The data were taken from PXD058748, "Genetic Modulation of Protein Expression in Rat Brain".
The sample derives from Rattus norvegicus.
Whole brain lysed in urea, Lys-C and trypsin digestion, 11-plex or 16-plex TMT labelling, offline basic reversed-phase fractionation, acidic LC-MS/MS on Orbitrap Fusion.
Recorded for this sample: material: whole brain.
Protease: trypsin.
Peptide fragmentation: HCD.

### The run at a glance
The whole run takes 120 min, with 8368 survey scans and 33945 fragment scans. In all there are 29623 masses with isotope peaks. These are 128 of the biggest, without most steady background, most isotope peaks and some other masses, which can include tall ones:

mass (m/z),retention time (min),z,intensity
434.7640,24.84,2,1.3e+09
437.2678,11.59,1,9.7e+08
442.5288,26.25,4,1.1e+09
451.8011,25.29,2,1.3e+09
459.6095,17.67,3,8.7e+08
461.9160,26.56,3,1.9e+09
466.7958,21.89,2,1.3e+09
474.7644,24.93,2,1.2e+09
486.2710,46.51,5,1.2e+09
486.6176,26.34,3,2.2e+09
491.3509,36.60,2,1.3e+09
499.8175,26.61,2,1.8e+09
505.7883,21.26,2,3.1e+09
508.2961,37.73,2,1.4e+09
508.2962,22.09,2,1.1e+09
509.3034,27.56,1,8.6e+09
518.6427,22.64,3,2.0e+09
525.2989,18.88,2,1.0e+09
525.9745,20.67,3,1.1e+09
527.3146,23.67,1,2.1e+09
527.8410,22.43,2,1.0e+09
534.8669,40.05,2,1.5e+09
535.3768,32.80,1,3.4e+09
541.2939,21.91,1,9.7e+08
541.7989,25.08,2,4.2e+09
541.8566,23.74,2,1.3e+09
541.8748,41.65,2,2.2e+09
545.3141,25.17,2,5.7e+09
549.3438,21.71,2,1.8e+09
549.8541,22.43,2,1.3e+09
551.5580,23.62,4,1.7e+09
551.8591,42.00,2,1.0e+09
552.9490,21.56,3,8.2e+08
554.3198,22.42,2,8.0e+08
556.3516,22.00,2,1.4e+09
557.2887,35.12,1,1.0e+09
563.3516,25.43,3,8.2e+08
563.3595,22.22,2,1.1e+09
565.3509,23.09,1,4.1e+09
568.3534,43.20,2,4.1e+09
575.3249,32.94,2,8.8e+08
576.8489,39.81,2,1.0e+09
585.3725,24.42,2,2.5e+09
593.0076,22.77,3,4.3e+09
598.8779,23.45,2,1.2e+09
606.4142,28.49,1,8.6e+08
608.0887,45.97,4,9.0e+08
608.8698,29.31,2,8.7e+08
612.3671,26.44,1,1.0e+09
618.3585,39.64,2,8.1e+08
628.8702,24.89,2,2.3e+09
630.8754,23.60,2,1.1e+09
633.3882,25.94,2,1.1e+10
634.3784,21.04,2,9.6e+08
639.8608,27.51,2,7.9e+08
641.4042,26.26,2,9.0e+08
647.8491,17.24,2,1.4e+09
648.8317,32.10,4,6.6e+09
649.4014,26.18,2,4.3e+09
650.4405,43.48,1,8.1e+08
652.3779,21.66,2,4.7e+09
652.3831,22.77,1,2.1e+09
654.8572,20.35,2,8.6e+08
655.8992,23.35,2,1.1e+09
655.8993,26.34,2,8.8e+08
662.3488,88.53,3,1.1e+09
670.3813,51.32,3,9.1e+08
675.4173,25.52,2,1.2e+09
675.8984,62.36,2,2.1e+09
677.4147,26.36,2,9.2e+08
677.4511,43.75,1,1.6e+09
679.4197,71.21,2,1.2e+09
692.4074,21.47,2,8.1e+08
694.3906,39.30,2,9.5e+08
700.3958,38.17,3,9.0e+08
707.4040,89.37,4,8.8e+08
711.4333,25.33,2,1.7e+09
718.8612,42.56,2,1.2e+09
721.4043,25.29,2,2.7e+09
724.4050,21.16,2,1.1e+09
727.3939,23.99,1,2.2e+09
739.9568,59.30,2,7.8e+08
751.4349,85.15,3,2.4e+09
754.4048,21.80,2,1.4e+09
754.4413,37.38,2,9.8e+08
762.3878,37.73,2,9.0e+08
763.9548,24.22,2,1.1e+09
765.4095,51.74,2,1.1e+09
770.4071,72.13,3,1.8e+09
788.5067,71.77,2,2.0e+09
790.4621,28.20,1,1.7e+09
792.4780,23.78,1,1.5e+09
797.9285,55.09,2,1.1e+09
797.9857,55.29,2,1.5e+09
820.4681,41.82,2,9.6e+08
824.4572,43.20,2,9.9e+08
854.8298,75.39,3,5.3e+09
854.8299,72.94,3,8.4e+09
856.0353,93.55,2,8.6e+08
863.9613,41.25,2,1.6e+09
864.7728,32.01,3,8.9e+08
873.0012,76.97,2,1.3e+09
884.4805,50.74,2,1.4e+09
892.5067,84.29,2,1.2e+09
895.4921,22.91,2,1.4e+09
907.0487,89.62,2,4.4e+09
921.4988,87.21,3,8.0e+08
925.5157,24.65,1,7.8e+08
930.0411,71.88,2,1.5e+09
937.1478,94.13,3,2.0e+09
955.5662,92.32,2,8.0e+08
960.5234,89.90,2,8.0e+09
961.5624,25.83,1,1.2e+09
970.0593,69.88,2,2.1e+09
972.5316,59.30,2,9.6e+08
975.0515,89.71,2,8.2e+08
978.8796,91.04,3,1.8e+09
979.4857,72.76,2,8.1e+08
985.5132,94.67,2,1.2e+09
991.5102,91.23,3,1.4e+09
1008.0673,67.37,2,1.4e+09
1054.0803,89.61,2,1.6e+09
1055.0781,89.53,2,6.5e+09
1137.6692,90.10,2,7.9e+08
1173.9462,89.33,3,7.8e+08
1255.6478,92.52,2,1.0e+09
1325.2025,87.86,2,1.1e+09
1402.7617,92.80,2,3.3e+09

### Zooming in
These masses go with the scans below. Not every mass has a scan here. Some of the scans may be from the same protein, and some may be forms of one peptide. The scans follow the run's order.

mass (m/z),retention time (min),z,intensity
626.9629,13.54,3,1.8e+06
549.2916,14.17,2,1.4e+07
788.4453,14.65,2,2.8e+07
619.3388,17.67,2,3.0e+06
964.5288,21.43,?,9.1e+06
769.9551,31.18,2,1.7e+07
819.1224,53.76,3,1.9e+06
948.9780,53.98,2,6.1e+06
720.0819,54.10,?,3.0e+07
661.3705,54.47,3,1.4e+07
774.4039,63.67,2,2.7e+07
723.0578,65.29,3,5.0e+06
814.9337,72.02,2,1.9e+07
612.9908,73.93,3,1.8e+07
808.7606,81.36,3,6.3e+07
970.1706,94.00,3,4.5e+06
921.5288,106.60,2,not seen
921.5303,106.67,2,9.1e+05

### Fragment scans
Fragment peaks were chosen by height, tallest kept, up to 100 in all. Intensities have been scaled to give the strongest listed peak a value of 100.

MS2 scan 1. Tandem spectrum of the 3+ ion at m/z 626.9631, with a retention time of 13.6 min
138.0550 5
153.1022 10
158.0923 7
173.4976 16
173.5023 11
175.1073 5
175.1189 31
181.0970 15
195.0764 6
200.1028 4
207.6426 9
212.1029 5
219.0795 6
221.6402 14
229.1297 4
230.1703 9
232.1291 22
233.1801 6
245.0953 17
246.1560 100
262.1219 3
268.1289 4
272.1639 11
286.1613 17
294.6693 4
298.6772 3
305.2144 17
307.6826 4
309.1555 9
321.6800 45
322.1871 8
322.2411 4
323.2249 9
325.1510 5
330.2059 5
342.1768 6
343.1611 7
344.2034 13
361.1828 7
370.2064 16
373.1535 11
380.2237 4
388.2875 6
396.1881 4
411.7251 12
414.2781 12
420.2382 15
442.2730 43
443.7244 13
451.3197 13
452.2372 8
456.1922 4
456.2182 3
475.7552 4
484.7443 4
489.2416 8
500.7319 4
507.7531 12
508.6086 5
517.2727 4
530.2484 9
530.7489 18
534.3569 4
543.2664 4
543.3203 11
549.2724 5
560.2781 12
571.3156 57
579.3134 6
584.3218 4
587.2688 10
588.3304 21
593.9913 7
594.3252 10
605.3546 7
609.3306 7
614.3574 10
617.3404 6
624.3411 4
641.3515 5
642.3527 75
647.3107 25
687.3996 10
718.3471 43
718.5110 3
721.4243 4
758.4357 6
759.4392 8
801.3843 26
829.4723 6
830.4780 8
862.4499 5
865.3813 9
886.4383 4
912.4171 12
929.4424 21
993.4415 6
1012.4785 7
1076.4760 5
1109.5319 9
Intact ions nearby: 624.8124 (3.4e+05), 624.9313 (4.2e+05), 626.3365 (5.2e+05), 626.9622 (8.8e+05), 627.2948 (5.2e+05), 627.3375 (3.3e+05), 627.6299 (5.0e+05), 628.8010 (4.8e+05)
Interpreted peaks: y2 (246.1560); b3 (642.3527); b2 (571.3156); b3²⁺ (321.6800); b1 (442.2730); y7 (718.3471); y1 (175.1189); y8-CH4SO (801.3843); y6 (647.3107); y9-CH4SO (929.4424); internal-PM[Oxidation] (245.0953); intact tag (305.2144); b2²⁺ (286.1613); b4²⁺ (370.2064); y3²⁺ (181.0970); b1²⁺ (221.6402); b5²⁺ (443.7244); b6²⁺ (507.7531); a1 (414.2781); y5 (560.2781); internal-PM[Oxidation]Q (373.1535); a2 (543.3203); a3 (614.3574); y8 (865.3813); y4 (489.2416); y1-NH3 (158.0923); y3 (361.1828); y9 (993.4415); internal-M[Oxidation]A (219.0795); y10-CH4SO (1076.4760); y2-NH3 (229.1297); b3-H2O (624.3411); internal-AQ (200.1028); b5 (886.4383)
Hits:
1. [TMTpro]-HEAPM[Oxidation]QM[Oxidation]ASAQDAR [99%]
From: Ras-related protein Rab-3C (Rab3c, P62824)

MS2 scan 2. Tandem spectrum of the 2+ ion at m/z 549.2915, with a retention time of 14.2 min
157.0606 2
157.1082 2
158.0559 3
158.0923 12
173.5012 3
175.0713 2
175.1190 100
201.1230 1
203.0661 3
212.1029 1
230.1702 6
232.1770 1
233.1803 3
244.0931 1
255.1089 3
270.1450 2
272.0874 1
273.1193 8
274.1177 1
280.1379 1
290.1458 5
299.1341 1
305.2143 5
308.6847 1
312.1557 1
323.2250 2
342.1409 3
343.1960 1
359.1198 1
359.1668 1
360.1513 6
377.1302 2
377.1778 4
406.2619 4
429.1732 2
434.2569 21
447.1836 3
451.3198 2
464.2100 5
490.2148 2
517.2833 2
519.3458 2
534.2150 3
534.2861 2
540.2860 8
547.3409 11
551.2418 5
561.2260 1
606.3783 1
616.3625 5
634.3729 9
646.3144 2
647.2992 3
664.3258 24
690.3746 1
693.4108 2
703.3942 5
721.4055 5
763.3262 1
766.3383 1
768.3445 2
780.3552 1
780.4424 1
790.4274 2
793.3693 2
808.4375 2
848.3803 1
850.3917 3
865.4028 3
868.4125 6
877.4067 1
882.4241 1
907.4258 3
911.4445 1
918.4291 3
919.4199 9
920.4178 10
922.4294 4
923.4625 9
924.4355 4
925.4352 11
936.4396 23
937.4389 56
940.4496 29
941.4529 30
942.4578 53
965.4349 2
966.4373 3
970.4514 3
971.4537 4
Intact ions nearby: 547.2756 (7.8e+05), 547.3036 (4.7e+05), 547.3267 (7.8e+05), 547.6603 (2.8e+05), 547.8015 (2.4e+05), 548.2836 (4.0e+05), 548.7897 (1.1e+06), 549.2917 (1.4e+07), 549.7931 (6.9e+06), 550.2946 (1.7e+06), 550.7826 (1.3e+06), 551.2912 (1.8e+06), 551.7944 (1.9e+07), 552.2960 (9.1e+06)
Interpreted peaks: y1 (175.1190); y6 (664.3258); b1 (434.2569); y1-NH3 (158.0923); b2 (547.3409); b6 (923.4625); b3 (634.3729); y2-NH3 (273.1193); p-H2O²⁺ (540.2860); y3-NH3 (360.1513); y2 (290.1458); y4 (464.2100); y5 (551.2418); b3-H2O (616.3625); b4-H2O (703.3942); b4 (721.4055); intact tag (305.2143); y3 (377.1778); a1 (406.2619); y4-NH3 (447.1836); y6-NH3 (647.2992); y5-NH3 (534.2150); internal-SD (203.0661); internal-SSSD (377.1302); b5 (808.4375); y1-H2O (157.1082); internal-SS (175.0713); b5-H2O (790.4274); internal-SS-H2O (157.0606); a4 (693.4108); y6-H2O (646.3144); a2 (519.3458); a3 (606.3783); a5 (780.4424); internal-LS (201.1230); y3-H2O (359.1668)
Hits:
1. [TMTpro]-ELSSSDR [99%]
From: Sulfide:quinone oxidoreductase, mitochondrial (Sqor, A0A9K3Y7D1)

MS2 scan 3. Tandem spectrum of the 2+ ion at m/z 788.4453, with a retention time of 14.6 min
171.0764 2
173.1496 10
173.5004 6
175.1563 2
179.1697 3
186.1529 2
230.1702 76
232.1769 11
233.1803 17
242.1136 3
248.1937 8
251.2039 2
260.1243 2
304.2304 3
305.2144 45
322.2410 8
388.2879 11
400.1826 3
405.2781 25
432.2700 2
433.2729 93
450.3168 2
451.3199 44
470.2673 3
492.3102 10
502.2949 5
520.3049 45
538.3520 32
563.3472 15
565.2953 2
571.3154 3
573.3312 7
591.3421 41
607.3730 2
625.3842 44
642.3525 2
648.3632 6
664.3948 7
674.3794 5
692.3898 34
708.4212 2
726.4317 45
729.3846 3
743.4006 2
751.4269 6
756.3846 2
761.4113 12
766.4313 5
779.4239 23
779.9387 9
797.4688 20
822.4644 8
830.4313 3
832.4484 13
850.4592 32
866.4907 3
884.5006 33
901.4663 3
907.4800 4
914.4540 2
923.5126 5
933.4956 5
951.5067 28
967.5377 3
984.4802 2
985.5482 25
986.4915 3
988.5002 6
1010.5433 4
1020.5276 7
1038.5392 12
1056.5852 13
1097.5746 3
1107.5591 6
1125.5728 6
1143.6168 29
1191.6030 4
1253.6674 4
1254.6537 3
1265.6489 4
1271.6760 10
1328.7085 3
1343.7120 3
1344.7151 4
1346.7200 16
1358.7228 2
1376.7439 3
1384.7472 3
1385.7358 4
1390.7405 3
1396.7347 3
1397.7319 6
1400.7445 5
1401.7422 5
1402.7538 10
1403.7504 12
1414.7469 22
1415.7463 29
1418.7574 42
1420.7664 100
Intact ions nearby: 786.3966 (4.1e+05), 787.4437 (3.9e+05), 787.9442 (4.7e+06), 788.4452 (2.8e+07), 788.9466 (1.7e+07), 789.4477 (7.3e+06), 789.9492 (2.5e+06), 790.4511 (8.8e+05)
Interpreted peaks: b1 (433.2729); b2 (520.3049); intact tag (305.2144); y4 (726.4317); y3 (625.3842); y1 (451.3199); b3 (591.3421); b4 (692.3898); y6 (884.5006); y2 (538.3520); b6 (850.4592); y9 (1143.6168); b7 (951.5067); a1 (405.2781); y7 (985.5482); b5 (779.4239); y5 (797.4688); a3 (563.3472); y8 (1056.5852); b6-H2O (832.4484); b5-H2O (761.4113); b8 (1038.5392); a2 (492.3102); p-NH3²⁺ (779.9387); a6 (822.4644); b8-H2O (1020.5276); a4 (664.3948); b3-H2O (573.3312); a5 (751.4269); b9 (1125.5728); b9-H2O (1107.5591); b7-H2O (933.4956); b2-H2O (502.2949); a7 (923.5126); b4-H2O (674.3794); a8 (1010.5433); y7-H2O (967.5377); internal-SAT-H2O (242.1136); y6-H2O (866.4907); a9 (1097.5746); y4-H2O (708.4212); y3-H2O (607.3730); internal-SAT (260.1243)
Hits:
1. [TMTpro]-QSATSATSSK[TMTpro] [99%]
From: Inositol 1,4,5-trisphosphate-gated calcium channel ITPR1 (Itpr1, P29994) (or a close relative)

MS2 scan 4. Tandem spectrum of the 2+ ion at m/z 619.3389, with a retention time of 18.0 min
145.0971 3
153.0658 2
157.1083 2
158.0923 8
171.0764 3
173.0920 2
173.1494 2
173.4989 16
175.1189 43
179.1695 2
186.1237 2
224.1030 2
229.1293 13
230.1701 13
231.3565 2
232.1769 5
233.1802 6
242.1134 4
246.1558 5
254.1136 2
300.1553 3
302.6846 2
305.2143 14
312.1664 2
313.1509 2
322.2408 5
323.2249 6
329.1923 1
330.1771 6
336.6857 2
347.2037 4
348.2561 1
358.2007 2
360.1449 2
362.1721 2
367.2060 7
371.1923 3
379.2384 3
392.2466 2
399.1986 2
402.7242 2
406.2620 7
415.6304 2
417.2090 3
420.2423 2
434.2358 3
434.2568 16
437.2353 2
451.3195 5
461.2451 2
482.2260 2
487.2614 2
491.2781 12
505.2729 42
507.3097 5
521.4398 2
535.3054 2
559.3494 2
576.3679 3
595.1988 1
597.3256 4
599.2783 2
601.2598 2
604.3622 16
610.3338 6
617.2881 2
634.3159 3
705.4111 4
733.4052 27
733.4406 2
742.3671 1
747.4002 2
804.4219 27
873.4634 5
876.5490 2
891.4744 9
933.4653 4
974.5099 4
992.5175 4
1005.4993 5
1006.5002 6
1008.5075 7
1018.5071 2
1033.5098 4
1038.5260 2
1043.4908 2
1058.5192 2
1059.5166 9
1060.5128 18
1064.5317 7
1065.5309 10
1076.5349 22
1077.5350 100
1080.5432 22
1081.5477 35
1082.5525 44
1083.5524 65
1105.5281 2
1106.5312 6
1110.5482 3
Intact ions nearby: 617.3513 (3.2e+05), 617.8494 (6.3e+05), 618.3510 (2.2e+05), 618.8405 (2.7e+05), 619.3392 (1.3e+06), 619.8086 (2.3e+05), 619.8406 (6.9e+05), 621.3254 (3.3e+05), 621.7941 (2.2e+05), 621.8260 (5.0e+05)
Interpreted peaks: y1 (175.1189); y5 (505.2729); b4 (733.4052); y8 (804.4219); b3 (604.3622); b1 (434.2568); intact tag (305.2143); y2-NH3 (229.1293); b2 (491.2781); b6 (891.4744); y1-NH3 (158.0923); a1 (406.2620); p-H2O²⁺ (610.3338); y3-NH3 (330.1771); b6-H2O (873.4634); y2 (246.1558); b7 (992.5175); y3 (347.2037); a4 (705.4111); b7-H2O (974.5099); y4-NH3 (417.2090); a3 (576.3679); internal-GLE (300.1553); y6 (634.3159); y4 (434.2358); internal-GLEA (371.1923); y7 (747.4002); y1-H2O (157.1083); y5-H2O (487.2614); y6-NH3 (617.2881); y3-H2O (329.1923)
Hits:
1. [TMTpro]-EGLEASTAR [99%]
From: Synemin (Synm, G3V9G5)

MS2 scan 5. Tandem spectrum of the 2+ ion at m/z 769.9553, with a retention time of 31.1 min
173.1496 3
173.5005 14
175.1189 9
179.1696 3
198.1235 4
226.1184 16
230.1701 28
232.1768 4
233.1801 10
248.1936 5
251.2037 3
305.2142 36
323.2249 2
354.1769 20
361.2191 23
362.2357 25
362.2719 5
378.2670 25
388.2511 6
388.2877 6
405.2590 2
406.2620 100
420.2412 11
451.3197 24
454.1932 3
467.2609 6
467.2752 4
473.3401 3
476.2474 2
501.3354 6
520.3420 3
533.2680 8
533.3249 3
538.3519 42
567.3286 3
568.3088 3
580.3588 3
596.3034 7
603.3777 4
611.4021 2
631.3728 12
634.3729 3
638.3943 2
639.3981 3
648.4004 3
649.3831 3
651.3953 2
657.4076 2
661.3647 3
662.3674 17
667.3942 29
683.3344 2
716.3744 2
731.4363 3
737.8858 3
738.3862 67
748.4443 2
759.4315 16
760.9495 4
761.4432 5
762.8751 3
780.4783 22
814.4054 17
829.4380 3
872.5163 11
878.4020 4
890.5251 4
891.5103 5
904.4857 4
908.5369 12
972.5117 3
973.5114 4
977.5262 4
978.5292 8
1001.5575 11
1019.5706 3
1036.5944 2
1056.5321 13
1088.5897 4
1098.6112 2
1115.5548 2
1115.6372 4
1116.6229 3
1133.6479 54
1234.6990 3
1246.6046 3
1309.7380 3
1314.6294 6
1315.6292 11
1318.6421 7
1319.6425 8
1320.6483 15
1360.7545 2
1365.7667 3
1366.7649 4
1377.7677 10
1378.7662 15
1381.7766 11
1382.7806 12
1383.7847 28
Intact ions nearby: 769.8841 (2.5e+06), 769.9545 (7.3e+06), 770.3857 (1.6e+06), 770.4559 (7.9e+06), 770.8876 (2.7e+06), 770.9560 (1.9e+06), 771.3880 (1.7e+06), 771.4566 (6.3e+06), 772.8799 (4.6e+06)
Interpreted peaks: b1 (406.2620); y7 (1133.6479); y2 (538.3519); intact tag (305.2142); y3 (667.3942); a1 (378.2670); y1 (451.3197); y4 (780.4783); internal-PQQ (354.1769); b4 (759.4315); internal-PQ (226.1184); y5 (908.5369); b3 (631.3728); b5 (872.5163); b6 (1001.5575); internal-PQQLE (596.3034); internal-PQQL (467.2609); p-NH3²⁺ (761.4432); y5-NH3 (891.5103); b7 (1088.5897); y7-H2O (1115.6372); y5-H2O (890.5251); a3 (603.3777); internal-PQ-CO (198.1235); p-H2O²⁺ (760.9495); y2-H2O (520.3420); y7²⁺ (567.3286); y3-H2O (649.3831); y7-NH3 (1116.6229); a4 (731.4363); y6-NH3 (1019.5706); internal-PQQLES (683.3344); y6 (1036.5944)
Hits:
1. [TMTpro]-TPQQLESK[TMTpro] [99%]
From: Eukaryotic translation initiation factor 5B (Eif5b, B2GUV7)

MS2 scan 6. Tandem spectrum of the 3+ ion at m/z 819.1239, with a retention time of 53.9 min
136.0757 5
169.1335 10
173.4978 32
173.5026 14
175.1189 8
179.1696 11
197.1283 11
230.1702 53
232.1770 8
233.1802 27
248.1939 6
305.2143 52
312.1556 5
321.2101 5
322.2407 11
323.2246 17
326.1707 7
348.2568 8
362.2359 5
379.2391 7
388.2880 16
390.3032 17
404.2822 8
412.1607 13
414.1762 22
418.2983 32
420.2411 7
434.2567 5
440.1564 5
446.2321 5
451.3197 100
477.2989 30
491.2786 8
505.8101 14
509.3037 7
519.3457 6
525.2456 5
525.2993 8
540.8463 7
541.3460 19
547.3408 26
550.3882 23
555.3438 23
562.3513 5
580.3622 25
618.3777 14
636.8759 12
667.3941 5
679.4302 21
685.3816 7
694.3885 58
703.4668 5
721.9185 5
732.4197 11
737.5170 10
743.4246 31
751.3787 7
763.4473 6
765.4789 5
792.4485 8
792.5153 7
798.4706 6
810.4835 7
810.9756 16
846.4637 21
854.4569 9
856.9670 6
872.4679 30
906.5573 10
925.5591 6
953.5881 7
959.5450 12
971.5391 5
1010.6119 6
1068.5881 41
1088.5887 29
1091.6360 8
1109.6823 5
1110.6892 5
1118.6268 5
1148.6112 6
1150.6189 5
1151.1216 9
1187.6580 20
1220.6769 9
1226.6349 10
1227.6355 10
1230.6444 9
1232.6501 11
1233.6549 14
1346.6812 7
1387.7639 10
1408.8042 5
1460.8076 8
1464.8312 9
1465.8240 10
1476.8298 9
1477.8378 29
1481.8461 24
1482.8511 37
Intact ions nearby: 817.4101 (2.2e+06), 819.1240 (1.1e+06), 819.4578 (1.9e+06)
Interpreted peaks: y1 (451.3197); b7²⁺ (694.3885); intact tag (305.2143); y6 (1068.5881); y3 (743.4246); b3²⁺ (477.2989); y4 (872.4679); y2 (580.3622); b5²⁺ (555.3438); b4²⁺ (505.8101); b6²⁺ (636.8759); b1 (737.5170); b7 (1387.7639); y4-H2O (854.4569); b9²⁺ (792.4485); b3 (953.5881); internal-PVE (326.1707); y8 (1346.6812); b7-H2O²⁺ (685.3816); b10²⁺ (856.9670); b4 (1010.6119); b5 iso1 (1110.6892); y2-H2O (562.3513); b5 (1109.6823); imm Y (136.0757); y5 (971.5391); internal-DPV (312.1556)
Hits:
1. [TMTpro]-K[TMTpro]TDGVYDPVEYEK[TMTpro] [99%]
From: Alpha-aminoadipic semialdehyde synthase, mitochondrial (Aass, A2VCW9)
Probable co-eluting peptide: [TMTpro]-LEANNLEVK[TMTpro]/2 at m/z 819.49, with b2 (547.3408); y2 (550.3882); b3 (618.3777); y3 (679.4302); b4 (732.4197); y4 (792.5153); b5 (846.4637); y5 (906.5573); b6 (959.5450); b7 (1088.5887); y7 (1091.6360); b8 (1187.6580); y8 (1220.6769)

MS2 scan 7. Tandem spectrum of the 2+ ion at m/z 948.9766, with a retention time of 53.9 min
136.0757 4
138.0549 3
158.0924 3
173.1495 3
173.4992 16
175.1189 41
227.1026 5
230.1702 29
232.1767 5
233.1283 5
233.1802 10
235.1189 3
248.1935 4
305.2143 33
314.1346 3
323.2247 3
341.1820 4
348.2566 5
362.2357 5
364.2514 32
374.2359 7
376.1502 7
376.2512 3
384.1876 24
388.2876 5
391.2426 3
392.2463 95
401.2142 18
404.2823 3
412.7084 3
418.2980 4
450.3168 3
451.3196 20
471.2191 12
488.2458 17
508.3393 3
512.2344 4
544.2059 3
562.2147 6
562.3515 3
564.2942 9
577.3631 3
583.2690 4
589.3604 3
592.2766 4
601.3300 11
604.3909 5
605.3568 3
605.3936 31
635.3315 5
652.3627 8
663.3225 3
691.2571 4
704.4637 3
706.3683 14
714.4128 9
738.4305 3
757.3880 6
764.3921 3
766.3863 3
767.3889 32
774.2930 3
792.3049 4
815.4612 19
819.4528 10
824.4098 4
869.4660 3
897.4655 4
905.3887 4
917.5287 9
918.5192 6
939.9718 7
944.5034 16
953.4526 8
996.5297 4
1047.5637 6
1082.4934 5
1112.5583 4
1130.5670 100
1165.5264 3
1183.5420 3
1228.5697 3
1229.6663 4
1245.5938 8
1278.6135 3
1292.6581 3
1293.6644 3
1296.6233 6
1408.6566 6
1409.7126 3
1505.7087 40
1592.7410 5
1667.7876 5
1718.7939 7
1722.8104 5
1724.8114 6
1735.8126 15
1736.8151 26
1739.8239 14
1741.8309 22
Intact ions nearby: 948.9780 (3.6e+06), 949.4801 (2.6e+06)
Interpreted peaks: y10 (1130.5670); b1 (392.2463); y1 (175.1189); y13 (1505.7087); intact tag (305.2143); b4 (767.3889); a1 (364.2514); y3-NH3 (384.1876); y7 (815.4612); y3 (401.2142); y4 (488.2458); y8 (944.5034); y4-NH3 (471.2191); y5 (601.3300); y6 (714.4128); y11 (1245.5938); b6 (953.4526); b3 (652.3627); internal-PYD (376.1502); p-H2O²⁺ (939.9718); internal-PYDGE (562.2147); b9 (1296.6233); y12 (1408.6566); b7 (1082.4934); internal-PE (227.1026); internal-PYDGEE (691.2571); b5 (824.4098); imm Y (136.0757); y10-H2O (1112.5583); y11-NH3 (1228.5697); b8-H2O (1165.5264); b8 (1183.5420); internal-SPE (314.1346); y1-NH3 (158.0924); b9-H2O (1278.6135); b10 (1409.7126)
Hits:
1. [TMTpro]-SPYDGEETLLSPER [99%]
From: Queuine tRNA-ribosyltransferase catalytic subunit 1 (Qtrt1, Q4QR99)

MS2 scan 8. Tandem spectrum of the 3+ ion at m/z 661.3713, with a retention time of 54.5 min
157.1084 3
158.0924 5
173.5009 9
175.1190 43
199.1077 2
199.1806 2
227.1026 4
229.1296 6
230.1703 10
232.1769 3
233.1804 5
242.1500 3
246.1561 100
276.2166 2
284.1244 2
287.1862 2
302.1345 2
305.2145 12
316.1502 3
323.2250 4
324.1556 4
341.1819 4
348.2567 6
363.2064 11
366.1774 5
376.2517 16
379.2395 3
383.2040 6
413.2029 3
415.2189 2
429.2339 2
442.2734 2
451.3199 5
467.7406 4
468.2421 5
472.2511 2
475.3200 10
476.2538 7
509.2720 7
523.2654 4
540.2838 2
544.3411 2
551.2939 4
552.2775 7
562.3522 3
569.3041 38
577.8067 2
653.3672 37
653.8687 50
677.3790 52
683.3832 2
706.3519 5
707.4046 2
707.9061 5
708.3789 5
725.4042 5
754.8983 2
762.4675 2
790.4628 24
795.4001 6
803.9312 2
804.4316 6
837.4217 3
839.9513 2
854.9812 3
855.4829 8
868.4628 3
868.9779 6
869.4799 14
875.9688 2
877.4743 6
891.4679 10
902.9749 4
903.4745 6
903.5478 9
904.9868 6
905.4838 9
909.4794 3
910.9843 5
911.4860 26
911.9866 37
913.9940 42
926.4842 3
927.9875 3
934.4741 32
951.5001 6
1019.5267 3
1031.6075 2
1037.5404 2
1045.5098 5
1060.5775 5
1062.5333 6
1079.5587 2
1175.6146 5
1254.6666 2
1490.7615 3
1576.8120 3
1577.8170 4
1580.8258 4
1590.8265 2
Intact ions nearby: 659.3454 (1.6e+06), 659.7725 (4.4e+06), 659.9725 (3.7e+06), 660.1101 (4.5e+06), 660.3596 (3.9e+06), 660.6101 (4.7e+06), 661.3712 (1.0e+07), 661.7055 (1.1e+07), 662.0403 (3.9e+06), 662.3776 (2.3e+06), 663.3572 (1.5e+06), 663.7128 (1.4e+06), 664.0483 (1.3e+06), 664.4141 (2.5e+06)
Interpreted peaks: y2 (246.1561); b4 (677.3790); y11²⁺ iso1 (653.8687); y1 (175.1190); y5 (569.3041); y11²⁺ (653.3672); y8-NH3 (934.4741); b5 (790.4628); b1 (376.2517); intact tag (305.2145); y6²⁺ (363.2064); b2 (475.3200); b6 (903.5478); y5-NH3 (552.2775); y8²⁺ (476.2538); b13²⁺ (868.9779); y8 (951.5001); internal-PER (383.2040); y9-NH3 (1062.5333); a1 (348.2567); y2-NH3 (229.1296); y1-NH3 (158.0924); y6-NH3 (708.3789); internal-LQPE (468.2421); y10-NH3 (1175.6146); internal-PERPPE (706.3519); y6 (725.4042); y5-H2O (551.2939); internal-PE (227.1026); internal-PPE (324.1556); y8-NH3²⁺ (467.7406); y1-H2O (157.1084); b3 (562.3522); y13-NH3 (1490.7615); internal-LQ (242.1500); internal-SDL (316.1502); y7-NH3 (837.4217); b7 (1031.6075); internal-VSDL (415.2189); y4 (472.2511); b3-H2O (544.3411); y14²⁺ (803.9312); y9²⁺ (540.2838); internal-VSD-H2O (284.1244); internal-VSD (302.1345); internal-PE-CO (199.1077); a5 (762.4675); b10²⁺ (707.4046); internal-SDLL (429.2339); y9 (1079.5587)
Hits:
1. [TMTpro]-AVSDLLQPERPPEAR [99%]
From: Tuberin (Tsc2, P49816)

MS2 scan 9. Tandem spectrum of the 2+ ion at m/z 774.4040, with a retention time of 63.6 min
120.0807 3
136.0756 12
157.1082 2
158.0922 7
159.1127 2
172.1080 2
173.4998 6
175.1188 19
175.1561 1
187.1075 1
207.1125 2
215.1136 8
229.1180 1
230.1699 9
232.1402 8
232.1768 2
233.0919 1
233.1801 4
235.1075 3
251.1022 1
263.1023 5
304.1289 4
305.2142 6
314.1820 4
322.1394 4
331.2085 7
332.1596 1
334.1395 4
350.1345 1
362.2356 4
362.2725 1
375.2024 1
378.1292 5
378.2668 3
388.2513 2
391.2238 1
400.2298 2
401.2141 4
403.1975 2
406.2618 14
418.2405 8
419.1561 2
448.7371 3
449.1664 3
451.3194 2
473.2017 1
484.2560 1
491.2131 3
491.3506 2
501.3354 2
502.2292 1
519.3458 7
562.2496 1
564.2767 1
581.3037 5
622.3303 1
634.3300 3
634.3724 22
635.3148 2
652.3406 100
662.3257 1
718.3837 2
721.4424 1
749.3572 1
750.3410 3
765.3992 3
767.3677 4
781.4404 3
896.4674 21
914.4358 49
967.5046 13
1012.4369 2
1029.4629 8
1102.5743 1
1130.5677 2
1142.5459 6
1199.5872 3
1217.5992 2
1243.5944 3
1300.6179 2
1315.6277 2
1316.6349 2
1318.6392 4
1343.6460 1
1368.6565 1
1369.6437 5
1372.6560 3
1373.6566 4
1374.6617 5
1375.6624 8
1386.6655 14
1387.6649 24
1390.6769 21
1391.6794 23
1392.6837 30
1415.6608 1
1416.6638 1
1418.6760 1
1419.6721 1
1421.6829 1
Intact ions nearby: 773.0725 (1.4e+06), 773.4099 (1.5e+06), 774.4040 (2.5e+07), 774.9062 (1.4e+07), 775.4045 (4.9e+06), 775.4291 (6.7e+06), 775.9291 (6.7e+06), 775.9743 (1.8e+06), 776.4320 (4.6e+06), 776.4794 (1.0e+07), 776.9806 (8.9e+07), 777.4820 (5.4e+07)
Interpreted peaks: y6 (652.3406); y8 (914.4358); b3 (634.3724); b5 (896.4674); y1 (175.1188); b1 (406.2618); b6 (967.5046); imm Y (136.0756); y2-NH3 (215.1136); y2 (232.1402); y4 (418.2405); y9 (1029.4629); y1-NH3 (158.0922); y3 (331.2085); b2 (519.3458); intact tag (305.2142); y10 (1142.5459); internal-DFD (378.1292); y5 (581.3037); internal-DF (263.1023); y3-NH3 (314.1820); y7 (767.3677); internal-AYS (322.1394); y4-NH3 (401.2141); internal-AYS-H2O (304.1289); internal-FDA (334.1395); y6-H2O (634.3300); b8-H2O (1199.5872); y7-NH3 (750.3410); internal-AY (235.1075); imm F (120.0807); internal-IDFD (491.2131); a1 (378.2668); p-H2O²⁺ (765.3992); b4 (781.4404); internal-DFDA (449.1664); internal-SV-CO (159.1127); b7 (1130.5677); y9-NH3 (1012.4369); b8 (1217.5992); y1-H2O (157.1082); y6-NH3 (635.3148); a2 (491.3506); y4-H2O (400.2298); internal-AY-CO (207.1125); b2-H2O (501.3354); internal-ID (229.1180); y5-NH3 (564.2767); internal-SV (187.1075); internal-YS (251.1022); internal-YS-H2O (233.0919); internal-DAY (350.1345); a7 (1102.5743); y7-H2O (749.3572)
Hits:
1. [TMTpro]-TIDFDAYSVGR [99%]
From: Dihydropyrimidinase-related protein 1 (Crmp1, A0A8I6A2Y7)

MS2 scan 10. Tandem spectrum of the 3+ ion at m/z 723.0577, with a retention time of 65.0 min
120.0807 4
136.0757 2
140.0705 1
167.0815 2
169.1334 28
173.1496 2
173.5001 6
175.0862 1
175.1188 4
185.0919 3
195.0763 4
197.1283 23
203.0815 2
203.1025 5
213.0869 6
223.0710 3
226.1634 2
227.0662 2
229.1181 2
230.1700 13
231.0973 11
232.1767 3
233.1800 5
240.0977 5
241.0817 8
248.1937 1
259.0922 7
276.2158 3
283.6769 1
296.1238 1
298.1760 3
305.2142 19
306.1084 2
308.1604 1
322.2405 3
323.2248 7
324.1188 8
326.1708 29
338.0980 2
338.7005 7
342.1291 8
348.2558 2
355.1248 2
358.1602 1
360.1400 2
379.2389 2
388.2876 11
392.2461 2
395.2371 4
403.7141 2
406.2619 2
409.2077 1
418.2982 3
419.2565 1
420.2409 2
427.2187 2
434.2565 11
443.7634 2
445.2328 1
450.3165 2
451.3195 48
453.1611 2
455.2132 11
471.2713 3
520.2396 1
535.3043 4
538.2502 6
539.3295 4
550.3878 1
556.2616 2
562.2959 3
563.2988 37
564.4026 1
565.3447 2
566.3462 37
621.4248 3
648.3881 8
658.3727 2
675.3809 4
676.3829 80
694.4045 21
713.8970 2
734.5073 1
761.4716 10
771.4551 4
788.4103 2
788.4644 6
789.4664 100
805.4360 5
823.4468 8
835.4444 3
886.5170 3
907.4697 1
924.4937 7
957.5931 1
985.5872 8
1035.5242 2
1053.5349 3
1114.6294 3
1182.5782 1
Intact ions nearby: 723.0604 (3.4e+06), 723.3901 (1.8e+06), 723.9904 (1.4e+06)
Interpreted peaks: b4 (789.4664); b3 (676.3829); y1 (451.3195); b2 (563.2988); y2 (566.3462); internal-PVE (326.1708); internal-PV-CO (169.1334); internal-PV (197.1283); y3 (694.4045); intact tag (305.2142); internal-PVEE (455.2132); b1 (434.2565); internal-ET (231.0973); a4 (761.4716); a3 (648.3881); y4 (823.4468); internal-EE-H2O (241.0817); b6 (985.5872); internal-EET-H2O (342.1291); internal-EE (259.0922); y5 (924.4937); y3-H2O²⁺ (338.7005); internal-ET-H2O (213.0869); internal-ET-CO (203.1025); y4-H2O (805.4360); a2 (535.3043); b4-H2O (771.4551); b7 (1114.6294); b5 (886.5170); y6 (1053.5349); internal-PVEET (556.2616); y4-NH3²⁺ (403.7141); y6-H2O (1035.5242); internal-VE (229.1181); b3-H2O (658.3727); y1²⁺ (226.1634); internal-EET (360.1400); a1 (406.2619); internal-VEE (358.1602); a6 (957.5931); y2²⁺ (283.6769); internal-PVE-H2O (308.1604); y7 (1182.5782); y5-NH3 (907.4697)
Hits:
1. [TMTpro]-EELLPVEETEQDK[TMTpro] [99%]
From: Inositol 1,4,5-trisphosphate-gated calcium channel ITPR1 (Itpr1, P29994)

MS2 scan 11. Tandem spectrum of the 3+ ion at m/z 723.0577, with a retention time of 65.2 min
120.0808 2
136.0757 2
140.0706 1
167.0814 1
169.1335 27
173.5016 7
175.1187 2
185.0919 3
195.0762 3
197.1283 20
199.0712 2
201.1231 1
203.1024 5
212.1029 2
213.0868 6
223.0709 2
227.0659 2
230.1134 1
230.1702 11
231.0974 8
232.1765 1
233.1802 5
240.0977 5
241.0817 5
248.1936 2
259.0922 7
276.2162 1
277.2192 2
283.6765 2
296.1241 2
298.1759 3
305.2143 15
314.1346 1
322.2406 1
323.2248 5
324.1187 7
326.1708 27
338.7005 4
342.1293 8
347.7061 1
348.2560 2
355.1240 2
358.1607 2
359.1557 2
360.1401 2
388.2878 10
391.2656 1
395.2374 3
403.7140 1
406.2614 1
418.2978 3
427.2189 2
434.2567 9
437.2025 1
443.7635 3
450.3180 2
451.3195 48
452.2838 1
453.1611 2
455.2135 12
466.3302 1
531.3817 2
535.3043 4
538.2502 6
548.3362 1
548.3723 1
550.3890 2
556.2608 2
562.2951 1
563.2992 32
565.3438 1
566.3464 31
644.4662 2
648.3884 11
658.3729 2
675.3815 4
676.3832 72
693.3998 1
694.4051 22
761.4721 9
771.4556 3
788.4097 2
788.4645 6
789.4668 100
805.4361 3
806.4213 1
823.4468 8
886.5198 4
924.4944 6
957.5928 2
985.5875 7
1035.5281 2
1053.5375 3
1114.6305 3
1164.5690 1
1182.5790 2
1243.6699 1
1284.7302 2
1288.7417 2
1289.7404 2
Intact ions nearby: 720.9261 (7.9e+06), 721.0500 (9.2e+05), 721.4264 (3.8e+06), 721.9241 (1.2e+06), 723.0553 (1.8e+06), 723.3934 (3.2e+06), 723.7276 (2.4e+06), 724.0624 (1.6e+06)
The same precursor as scan 10 and at about the same time. Shared peaks include scan 10's y1, y2, y2²⁺, y3, y4, y5, y6 and y7.
Interpreted peaks: b4 (789.4668); b3 (676.3832); y1 (451.3195); b2 (563.2992); y2 (566.3464); internal-PVE (326.1708); internal-PV-CO (169.1335); y3 (694.4051); internal-PV (197.1283); intact tag (305.2143); internal-PVEE (455.2135); a3 (648.3884); a4 (761.4721); b1 (434.2567); internal-ET (231.0974); y4 (823.4468); internal-EET-H2O (342.1293); internal-EE (259.0922); b6 (985.5875); internal-ET-H2O (213.0868); y5 (924.4944); internal-EE-H2O (241.0817); internal-ET-CO (203.1024); y3-H2O²⁺ (338.7005); a2 (535.3043); b5 (886.5198); b4-H2O (771.4556); b7 (1114.6305); y4-H2O (805.4361); y6 (1053.5375); internal-EET (360.1401); a6 (957.5928); y7 (1182.5790); y2²⁺ (283.6765); internal-VEE (358.1607); internal-PVEET (556.2608); b3-H2O (658.3729); internal-TEQ (359.1557); y6-H2O (1035.5281); y2-H2O (548.3362); b8 (1243.6699); y4-NH3²⁺ (403.7140); y7-H2O (1164.5690); a1 (406.2614); y3²⁺ (347.7061); y4-NH3 (806.4213)
Hits:
1. [TMTpro]-EELLPVEETEQDK[TMTpro] [99%]
From: Inositol 1,4,5-trisphosphate-gated calcium channel ITPR1 (Itpr1, P29994)

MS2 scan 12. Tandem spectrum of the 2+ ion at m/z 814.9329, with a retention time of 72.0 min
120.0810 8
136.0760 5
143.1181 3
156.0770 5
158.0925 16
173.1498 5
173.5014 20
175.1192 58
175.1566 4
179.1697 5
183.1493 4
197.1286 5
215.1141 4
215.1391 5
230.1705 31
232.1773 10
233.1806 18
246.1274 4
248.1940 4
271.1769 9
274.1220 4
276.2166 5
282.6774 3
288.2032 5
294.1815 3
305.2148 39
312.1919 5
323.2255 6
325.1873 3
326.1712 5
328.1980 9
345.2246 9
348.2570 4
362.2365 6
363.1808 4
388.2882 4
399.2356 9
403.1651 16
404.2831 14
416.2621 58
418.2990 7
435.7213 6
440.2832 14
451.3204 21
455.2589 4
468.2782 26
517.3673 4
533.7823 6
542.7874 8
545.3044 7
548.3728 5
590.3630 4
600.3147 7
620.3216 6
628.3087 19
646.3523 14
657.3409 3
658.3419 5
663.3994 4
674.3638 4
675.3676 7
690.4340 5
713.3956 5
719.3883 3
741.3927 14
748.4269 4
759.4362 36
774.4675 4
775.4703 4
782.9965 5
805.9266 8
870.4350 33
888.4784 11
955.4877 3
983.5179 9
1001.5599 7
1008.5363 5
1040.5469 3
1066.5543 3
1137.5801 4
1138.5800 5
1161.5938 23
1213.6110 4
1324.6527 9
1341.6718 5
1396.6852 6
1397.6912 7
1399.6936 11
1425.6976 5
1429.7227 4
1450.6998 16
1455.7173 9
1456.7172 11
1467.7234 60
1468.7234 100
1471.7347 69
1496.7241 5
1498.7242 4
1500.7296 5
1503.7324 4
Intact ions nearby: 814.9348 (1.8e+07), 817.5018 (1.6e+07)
Interpreted peaks: y1 (175.1192); y4 (416.2621); intact tag (305.2148); y7 (759.4362); b4 (870.4350); b1 (468.2782); y10 (1161.5938); b2 (628.3087); internal-C[Carbamidomethyl]LE (403.1651); y1-NH3 (158.0925); y6 (646.3523); a1 (440.2832); b3 (741.3927); y8 (888.4784); b5 (983.5179); y3-NH3 (328.1980); y4-NH3 (399.2356); y2-NH3 (271.1769); y3 (345.2246); p-H2O²⁺ (805.9266); y5 (545.3044); a2 (600.3147); y9 (1001.5599); imm Y (136.0760); y2 (288.2032); b9 (1341.6718); a3 (713.3956); b7 (1213.6110); b6-H2O (1066.5543)
Hits:
1. [TMTpro]-YC[Carbamidomethyl]LELTEAGLR [99%]
From: GSK3B-interacting protein (Gskip, Q5PPI3)

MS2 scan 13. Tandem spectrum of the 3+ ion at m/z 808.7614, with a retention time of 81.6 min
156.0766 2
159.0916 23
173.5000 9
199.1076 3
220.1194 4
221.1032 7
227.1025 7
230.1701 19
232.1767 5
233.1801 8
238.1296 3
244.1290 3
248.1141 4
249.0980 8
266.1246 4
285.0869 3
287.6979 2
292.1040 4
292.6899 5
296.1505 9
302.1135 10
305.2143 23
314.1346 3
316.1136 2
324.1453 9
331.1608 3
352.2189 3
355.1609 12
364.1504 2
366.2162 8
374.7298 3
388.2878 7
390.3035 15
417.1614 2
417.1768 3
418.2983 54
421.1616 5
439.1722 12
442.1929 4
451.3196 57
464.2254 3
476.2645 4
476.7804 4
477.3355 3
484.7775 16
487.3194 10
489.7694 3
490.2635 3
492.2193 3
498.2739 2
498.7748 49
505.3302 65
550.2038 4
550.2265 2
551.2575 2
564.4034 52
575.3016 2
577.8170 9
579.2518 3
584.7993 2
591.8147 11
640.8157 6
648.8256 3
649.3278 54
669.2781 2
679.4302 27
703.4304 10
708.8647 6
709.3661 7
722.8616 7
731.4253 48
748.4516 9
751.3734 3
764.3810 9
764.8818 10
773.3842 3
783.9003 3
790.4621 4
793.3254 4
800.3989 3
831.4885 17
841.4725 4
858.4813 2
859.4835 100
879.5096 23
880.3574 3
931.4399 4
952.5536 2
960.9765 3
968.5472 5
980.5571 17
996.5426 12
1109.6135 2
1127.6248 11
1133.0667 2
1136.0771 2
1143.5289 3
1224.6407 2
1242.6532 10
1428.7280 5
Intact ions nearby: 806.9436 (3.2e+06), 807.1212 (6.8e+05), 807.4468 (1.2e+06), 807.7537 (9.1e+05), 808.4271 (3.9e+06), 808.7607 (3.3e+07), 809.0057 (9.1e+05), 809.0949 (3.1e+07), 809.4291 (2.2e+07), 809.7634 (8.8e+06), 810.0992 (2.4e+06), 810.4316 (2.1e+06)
Interpreted peaks: b5 (859.4835); b2 (505.3302); y1 (451.3196); b8²⁺ (649.3278); b1 (418.2983); y2 (564.4034); b6²⁺ (498.7748); b4 (731.4253); y3 (679.4302); y5 (879.5096); imm W (159.0916); intact tag (305.2143); a5 (831.4885); y6 (980.5571); a1 (390.3035); internal-HWD (439.1722); internal-PEQ (355.1609); b6 (996.5426); b7²⁺ (591.8147); y7 (1127.6248); internal-WD (302.1135); y8 (1242.6532); b10-H2O²⁺ iso1 (764.8818); a4 (703.4304); b2-H2O (487.3194); internal-HW (324.1453); b10-H2O²⁺ (764.3810); internal-HW-CO (296.1505); internal-PE (227.1025); b9²⁺ (722.8616); b8-NH3²⁺ (640.8157); y9 (1428.7280); a6 (968.5472); internal-PEQHWD (793.3254); internal-SPEQ (442.1929); y4-H2O (790.4621); b5-H2O (841.4725); internal-QH (266.1246); b6-H2O²⁺ (489.7694); internal-SPE (314.1346); a2 (477.3355); internal-PE-CO (199.1076); b10²⁺ (773.3842); internal-QH-CO (238.1296); internal-PEQH (492.2193); b6-NH3²⁺ (490.2635); internal-AED (316.1136); y7-H2O (1109.6135); internal-DFT (364.1504); internal-WDFT (550.2265); y8-H2O (1224.6407); internal-TAED (417.1614)
Hits:
1. [TMTpro]-ISPEQHWDFTAEDLK[TMTpro] [99%]
From: mitogen-activated protein kinase kinase (Map2k4, A0ABK0L269)

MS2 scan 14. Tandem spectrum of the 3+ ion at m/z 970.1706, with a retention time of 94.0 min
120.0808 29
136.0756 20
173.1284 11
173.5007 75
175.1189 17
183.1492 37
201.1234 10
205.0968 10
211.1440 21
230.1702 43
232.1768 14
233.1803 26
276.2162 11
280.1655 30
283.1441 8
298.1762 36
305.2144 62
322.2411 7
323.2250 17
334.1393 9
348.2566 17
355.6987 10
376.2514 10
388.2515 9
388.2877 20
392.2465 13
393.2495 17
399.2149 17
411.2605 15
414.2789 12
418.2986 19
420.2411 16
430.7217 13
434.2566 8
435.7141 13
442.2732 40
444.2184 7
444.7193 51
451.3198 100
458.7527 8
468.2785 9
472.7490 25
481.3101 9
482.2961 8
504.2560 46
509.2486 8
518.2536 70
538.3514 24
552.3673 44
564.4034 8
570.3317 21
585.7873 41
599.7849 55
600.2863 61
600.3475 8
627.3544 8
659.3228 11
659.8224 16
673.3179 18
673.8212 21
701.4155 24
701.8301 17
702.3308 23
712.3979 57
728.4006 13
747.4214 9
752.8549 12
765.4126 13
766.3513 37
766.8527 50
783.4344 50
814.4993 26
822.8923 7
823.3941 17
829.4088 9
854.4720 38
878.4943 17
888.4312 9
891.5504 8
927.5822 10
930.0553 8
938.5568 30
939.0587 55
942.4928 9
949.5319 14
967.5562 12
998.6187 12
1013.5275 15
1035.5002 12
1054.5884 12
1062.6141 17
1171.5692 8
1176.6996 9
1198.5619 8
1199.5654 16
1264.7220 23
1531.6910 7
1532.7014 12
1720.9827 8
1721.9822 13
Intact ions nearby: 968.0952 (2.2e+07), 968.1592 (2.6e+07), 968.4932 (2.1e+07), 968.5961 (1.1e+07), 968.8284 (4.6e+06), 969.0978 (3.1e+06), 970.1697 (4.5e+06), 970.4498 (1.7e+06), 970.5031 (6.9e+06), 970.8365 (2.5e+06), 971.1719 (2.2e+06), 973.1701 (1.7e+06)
Interpreted peaks: y1 (451.3198); b6²⁺ (518.2536); intact tag (305.2144); b7²⁺ iso1 (600.2863); y3 (712.3979); b7²⁺ (599.7849); b5²⁺ (444.7193); b10²⁺ iso1 (766.8527); y4 (783.4344); y2 (552.3673); b1 (442.2732); y5 (854.4720); b10²⁺ (766.3513); internal-PLS (298.1762); internal-PLS-H2O (280.1655); imm F (120.0808); y9 (1264.7220); b9²⁺ iso1 (702.3308); b2 (570.3317); b8²⁺ iso1 (673.8212); imm Y (136.0756); b8²⁺ (673.3179); b9²⁺ (701.8301); internal-LPLS (411.2605); b5-H2O²⁺ (435.7141); b4 (728.4006); y7 (1054.5884); y6 (967.5562); b10 iso1 (1532.7014); b6 (1035.5002); a1 (414.2789); b4-H2O²⁺ (355.6987); internal-FGE (334.1393); b5 (888.4312); b6-H2O²⁺ (509.2486); b7 (1198.5619); b3 (627.3544); internal-PLSLA (482.2961); b10 (1531.6910); b11²⁺ (822.8923)
Hits:
1. [TMTpro]-HQGTC[Carbamidomethyl]FYFGELPLSLAAC[Carbamidomethyl]TK[TMTpro] [99%]
From: Transient receptor potential cation channel subfamily V member 2 (Trpv2, Q9WUD2)

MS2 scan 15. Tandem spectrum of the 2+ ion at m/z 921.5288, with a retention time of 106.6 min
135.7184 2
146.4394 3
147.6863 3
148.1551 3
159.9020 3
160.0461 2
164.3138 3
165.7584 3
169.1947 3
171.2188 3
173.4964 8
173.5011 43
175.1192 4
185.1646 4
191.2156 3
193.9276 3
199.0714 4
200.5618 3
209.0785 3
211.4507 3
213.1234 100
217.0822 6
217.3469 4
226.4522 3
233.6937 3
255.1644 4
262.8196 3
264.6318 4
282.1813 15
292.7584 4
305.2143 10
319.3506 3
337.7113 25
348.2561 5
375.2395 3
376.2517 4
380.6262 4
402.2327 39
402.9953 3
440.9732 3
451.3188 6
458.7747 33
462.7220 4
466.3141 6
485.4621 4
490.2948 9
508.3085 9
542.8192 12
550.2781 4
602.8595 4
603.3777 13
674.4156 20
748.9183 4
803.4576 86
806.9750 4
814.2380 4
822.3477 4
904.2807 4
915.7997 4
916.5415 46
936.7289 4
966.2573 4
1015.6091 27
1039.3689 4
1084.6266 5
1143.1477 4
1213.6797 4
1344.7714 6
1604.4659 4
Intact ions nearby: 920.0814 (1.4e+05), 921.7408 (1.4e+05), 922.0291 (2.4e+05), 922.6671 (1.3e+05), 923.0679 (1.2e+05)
Interpreted peaks: y2 (213.1234); b5 (803.4576); b6 (916.5415); b7 (1015.6091); b4 (674.4156); b3 (603.3777); intact tag (305.2143); b2 (490.2948); internal-SE (217.0822); b10 (1344.7714); b8-H2O (1084.6266); a1 (348.2561); b1 (376.2517); b9-H2O (1213.6797); internal-SE-H2O (199.0714)
Hits:
1. [TMTpro]-ANLAELVSELVSVPP [99%]
From: Solute carrier family 41 member 3 (Slc41a3, Q3SWT5)

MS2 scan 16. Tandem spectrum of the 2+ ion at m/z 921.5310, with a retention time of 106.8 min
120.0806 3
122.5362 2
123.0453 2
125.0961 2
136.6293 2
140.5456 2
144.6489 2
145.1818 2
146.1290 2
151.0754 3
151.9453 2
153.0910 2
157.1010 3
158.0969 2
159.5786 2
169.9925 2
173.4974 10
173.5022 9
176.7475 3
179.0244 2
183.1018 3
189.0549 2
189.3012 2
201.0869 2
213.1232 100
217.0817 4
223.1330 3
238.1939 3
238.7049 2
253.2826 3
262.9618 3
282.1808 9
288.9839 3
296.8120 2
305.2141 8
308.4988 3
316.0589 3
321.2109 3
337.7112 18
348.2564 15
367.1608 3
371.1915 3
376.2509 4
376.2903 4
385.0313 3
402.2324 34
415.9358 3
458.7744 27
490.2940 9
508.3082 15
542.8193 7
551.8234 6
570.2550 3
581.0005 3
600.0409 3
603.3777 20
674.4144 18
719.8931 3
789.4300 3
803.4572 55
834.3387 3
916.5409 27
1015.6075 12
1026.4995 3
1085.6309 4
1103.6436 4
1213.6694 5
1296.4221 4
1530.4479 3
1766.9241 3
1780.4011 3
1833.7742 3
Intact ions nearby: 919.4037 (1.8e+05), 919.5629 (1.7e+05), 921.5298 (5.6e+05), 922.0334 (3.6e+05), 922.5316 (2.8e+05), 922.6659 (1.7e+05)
Same precursor as scan 15 and at about the same time. Shared peaks include that scan's b1, b2, b3, b4, b5, b6, b7 and y2.
Interpreted peaks: y2 (213.1232); b5 (803.4572); b6 (916.5409); b3 (603.3777); b4 (674.4144); a1 (348.2564); b7 (1015.6075); b2 (490.2940); intact tag (305.2141); b9-H2O (1213.6694); internal-SE (217.0817); b1 (376.2509); internal-AE (201.0869)
Hits:
1. [TMTpro]-ANLAELVSELVSVPP [99%]
From: Solute carrier family 41 member 3 (Slc41a3, Q3SWT5)

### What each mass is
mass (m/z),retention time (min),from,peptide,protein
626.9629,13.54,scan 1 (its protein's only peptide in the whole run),[TMTpro]-HEAPM[Oxidation]QM[Oxidation]ASAQDAR,Rab3c (rests on one peptide)
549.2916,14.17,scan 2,[TMTpro]-ELSSSDR,Sqor
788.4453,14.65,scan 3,[TMTpro]-QSATSATSSK[TMTpro],Itpr1 (or a close relative)
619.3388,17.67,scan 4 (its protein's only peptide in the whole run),[TMTpro]-EGLEASTAR,Synm (rests on one peptide)
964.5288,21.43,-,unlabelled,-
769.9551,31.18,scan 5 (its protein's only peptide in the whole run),[TMTpro]-TPQQLESK[TMTpro],Eif5b (rests on one peptide)
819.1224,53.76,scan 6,[TMTpro]-K[TMTpro]TDGVYDPVEYEK[TMTpro],Aass
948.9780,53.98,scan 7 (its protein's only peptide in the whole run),[TMTpro]-SPYDGEETLLSPER,Qtrt1 (rests on one peptide)
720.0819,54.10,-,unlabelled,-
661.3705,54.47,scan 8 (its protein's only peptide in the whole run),[TMTpro]-AVSDLLQPERPPEAR,Tsc2 (rests on one peptide)
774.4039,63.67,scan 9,[TMTpro]-TIDFDAYSVGR,Crmp1
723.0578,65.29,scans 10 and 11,[TMTpro]-EELLPVEETEQDK[TMTpro],Itpr1
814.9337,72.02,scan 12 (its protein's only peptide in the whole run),[TMTpro]-YC[Carbamidomethyl]LELTEAGLR,Gskip (rests on one peptide)
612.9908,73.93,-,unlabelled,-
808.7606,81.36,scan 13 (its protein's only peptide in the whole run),[TMTpro]-ISPEQHWDFTAEDLK[TMTpro],Map2k4 (rests on one peptide)
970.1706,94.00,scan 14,[TMTpro]-HQGTC[Carbamidomethyl]FYFGELPLSLAAC[Carbamidomethyl]TK[TMTpro],Trpv2
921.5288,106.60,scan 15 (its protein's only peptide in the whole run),[TMTpro]-ANLAELVSELVSVPP,Slc41a3 (rests on one peptide)
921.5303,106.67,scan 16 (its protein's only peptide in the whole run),[TMTpro]-ANLAELVSELVSVPP,Slc41a3 (rests on one peptide)

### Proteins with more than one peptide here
- Scans 3, 10 and 11: 2 peptides of Inositol 1,4,5-trisphosphate-gated calcium channel ITPR1 (Itpr1, P29994). These scans cover residues 270-279 and 2512-2524 of its 2750 residues. 1 of the peptides could also come from a close relative.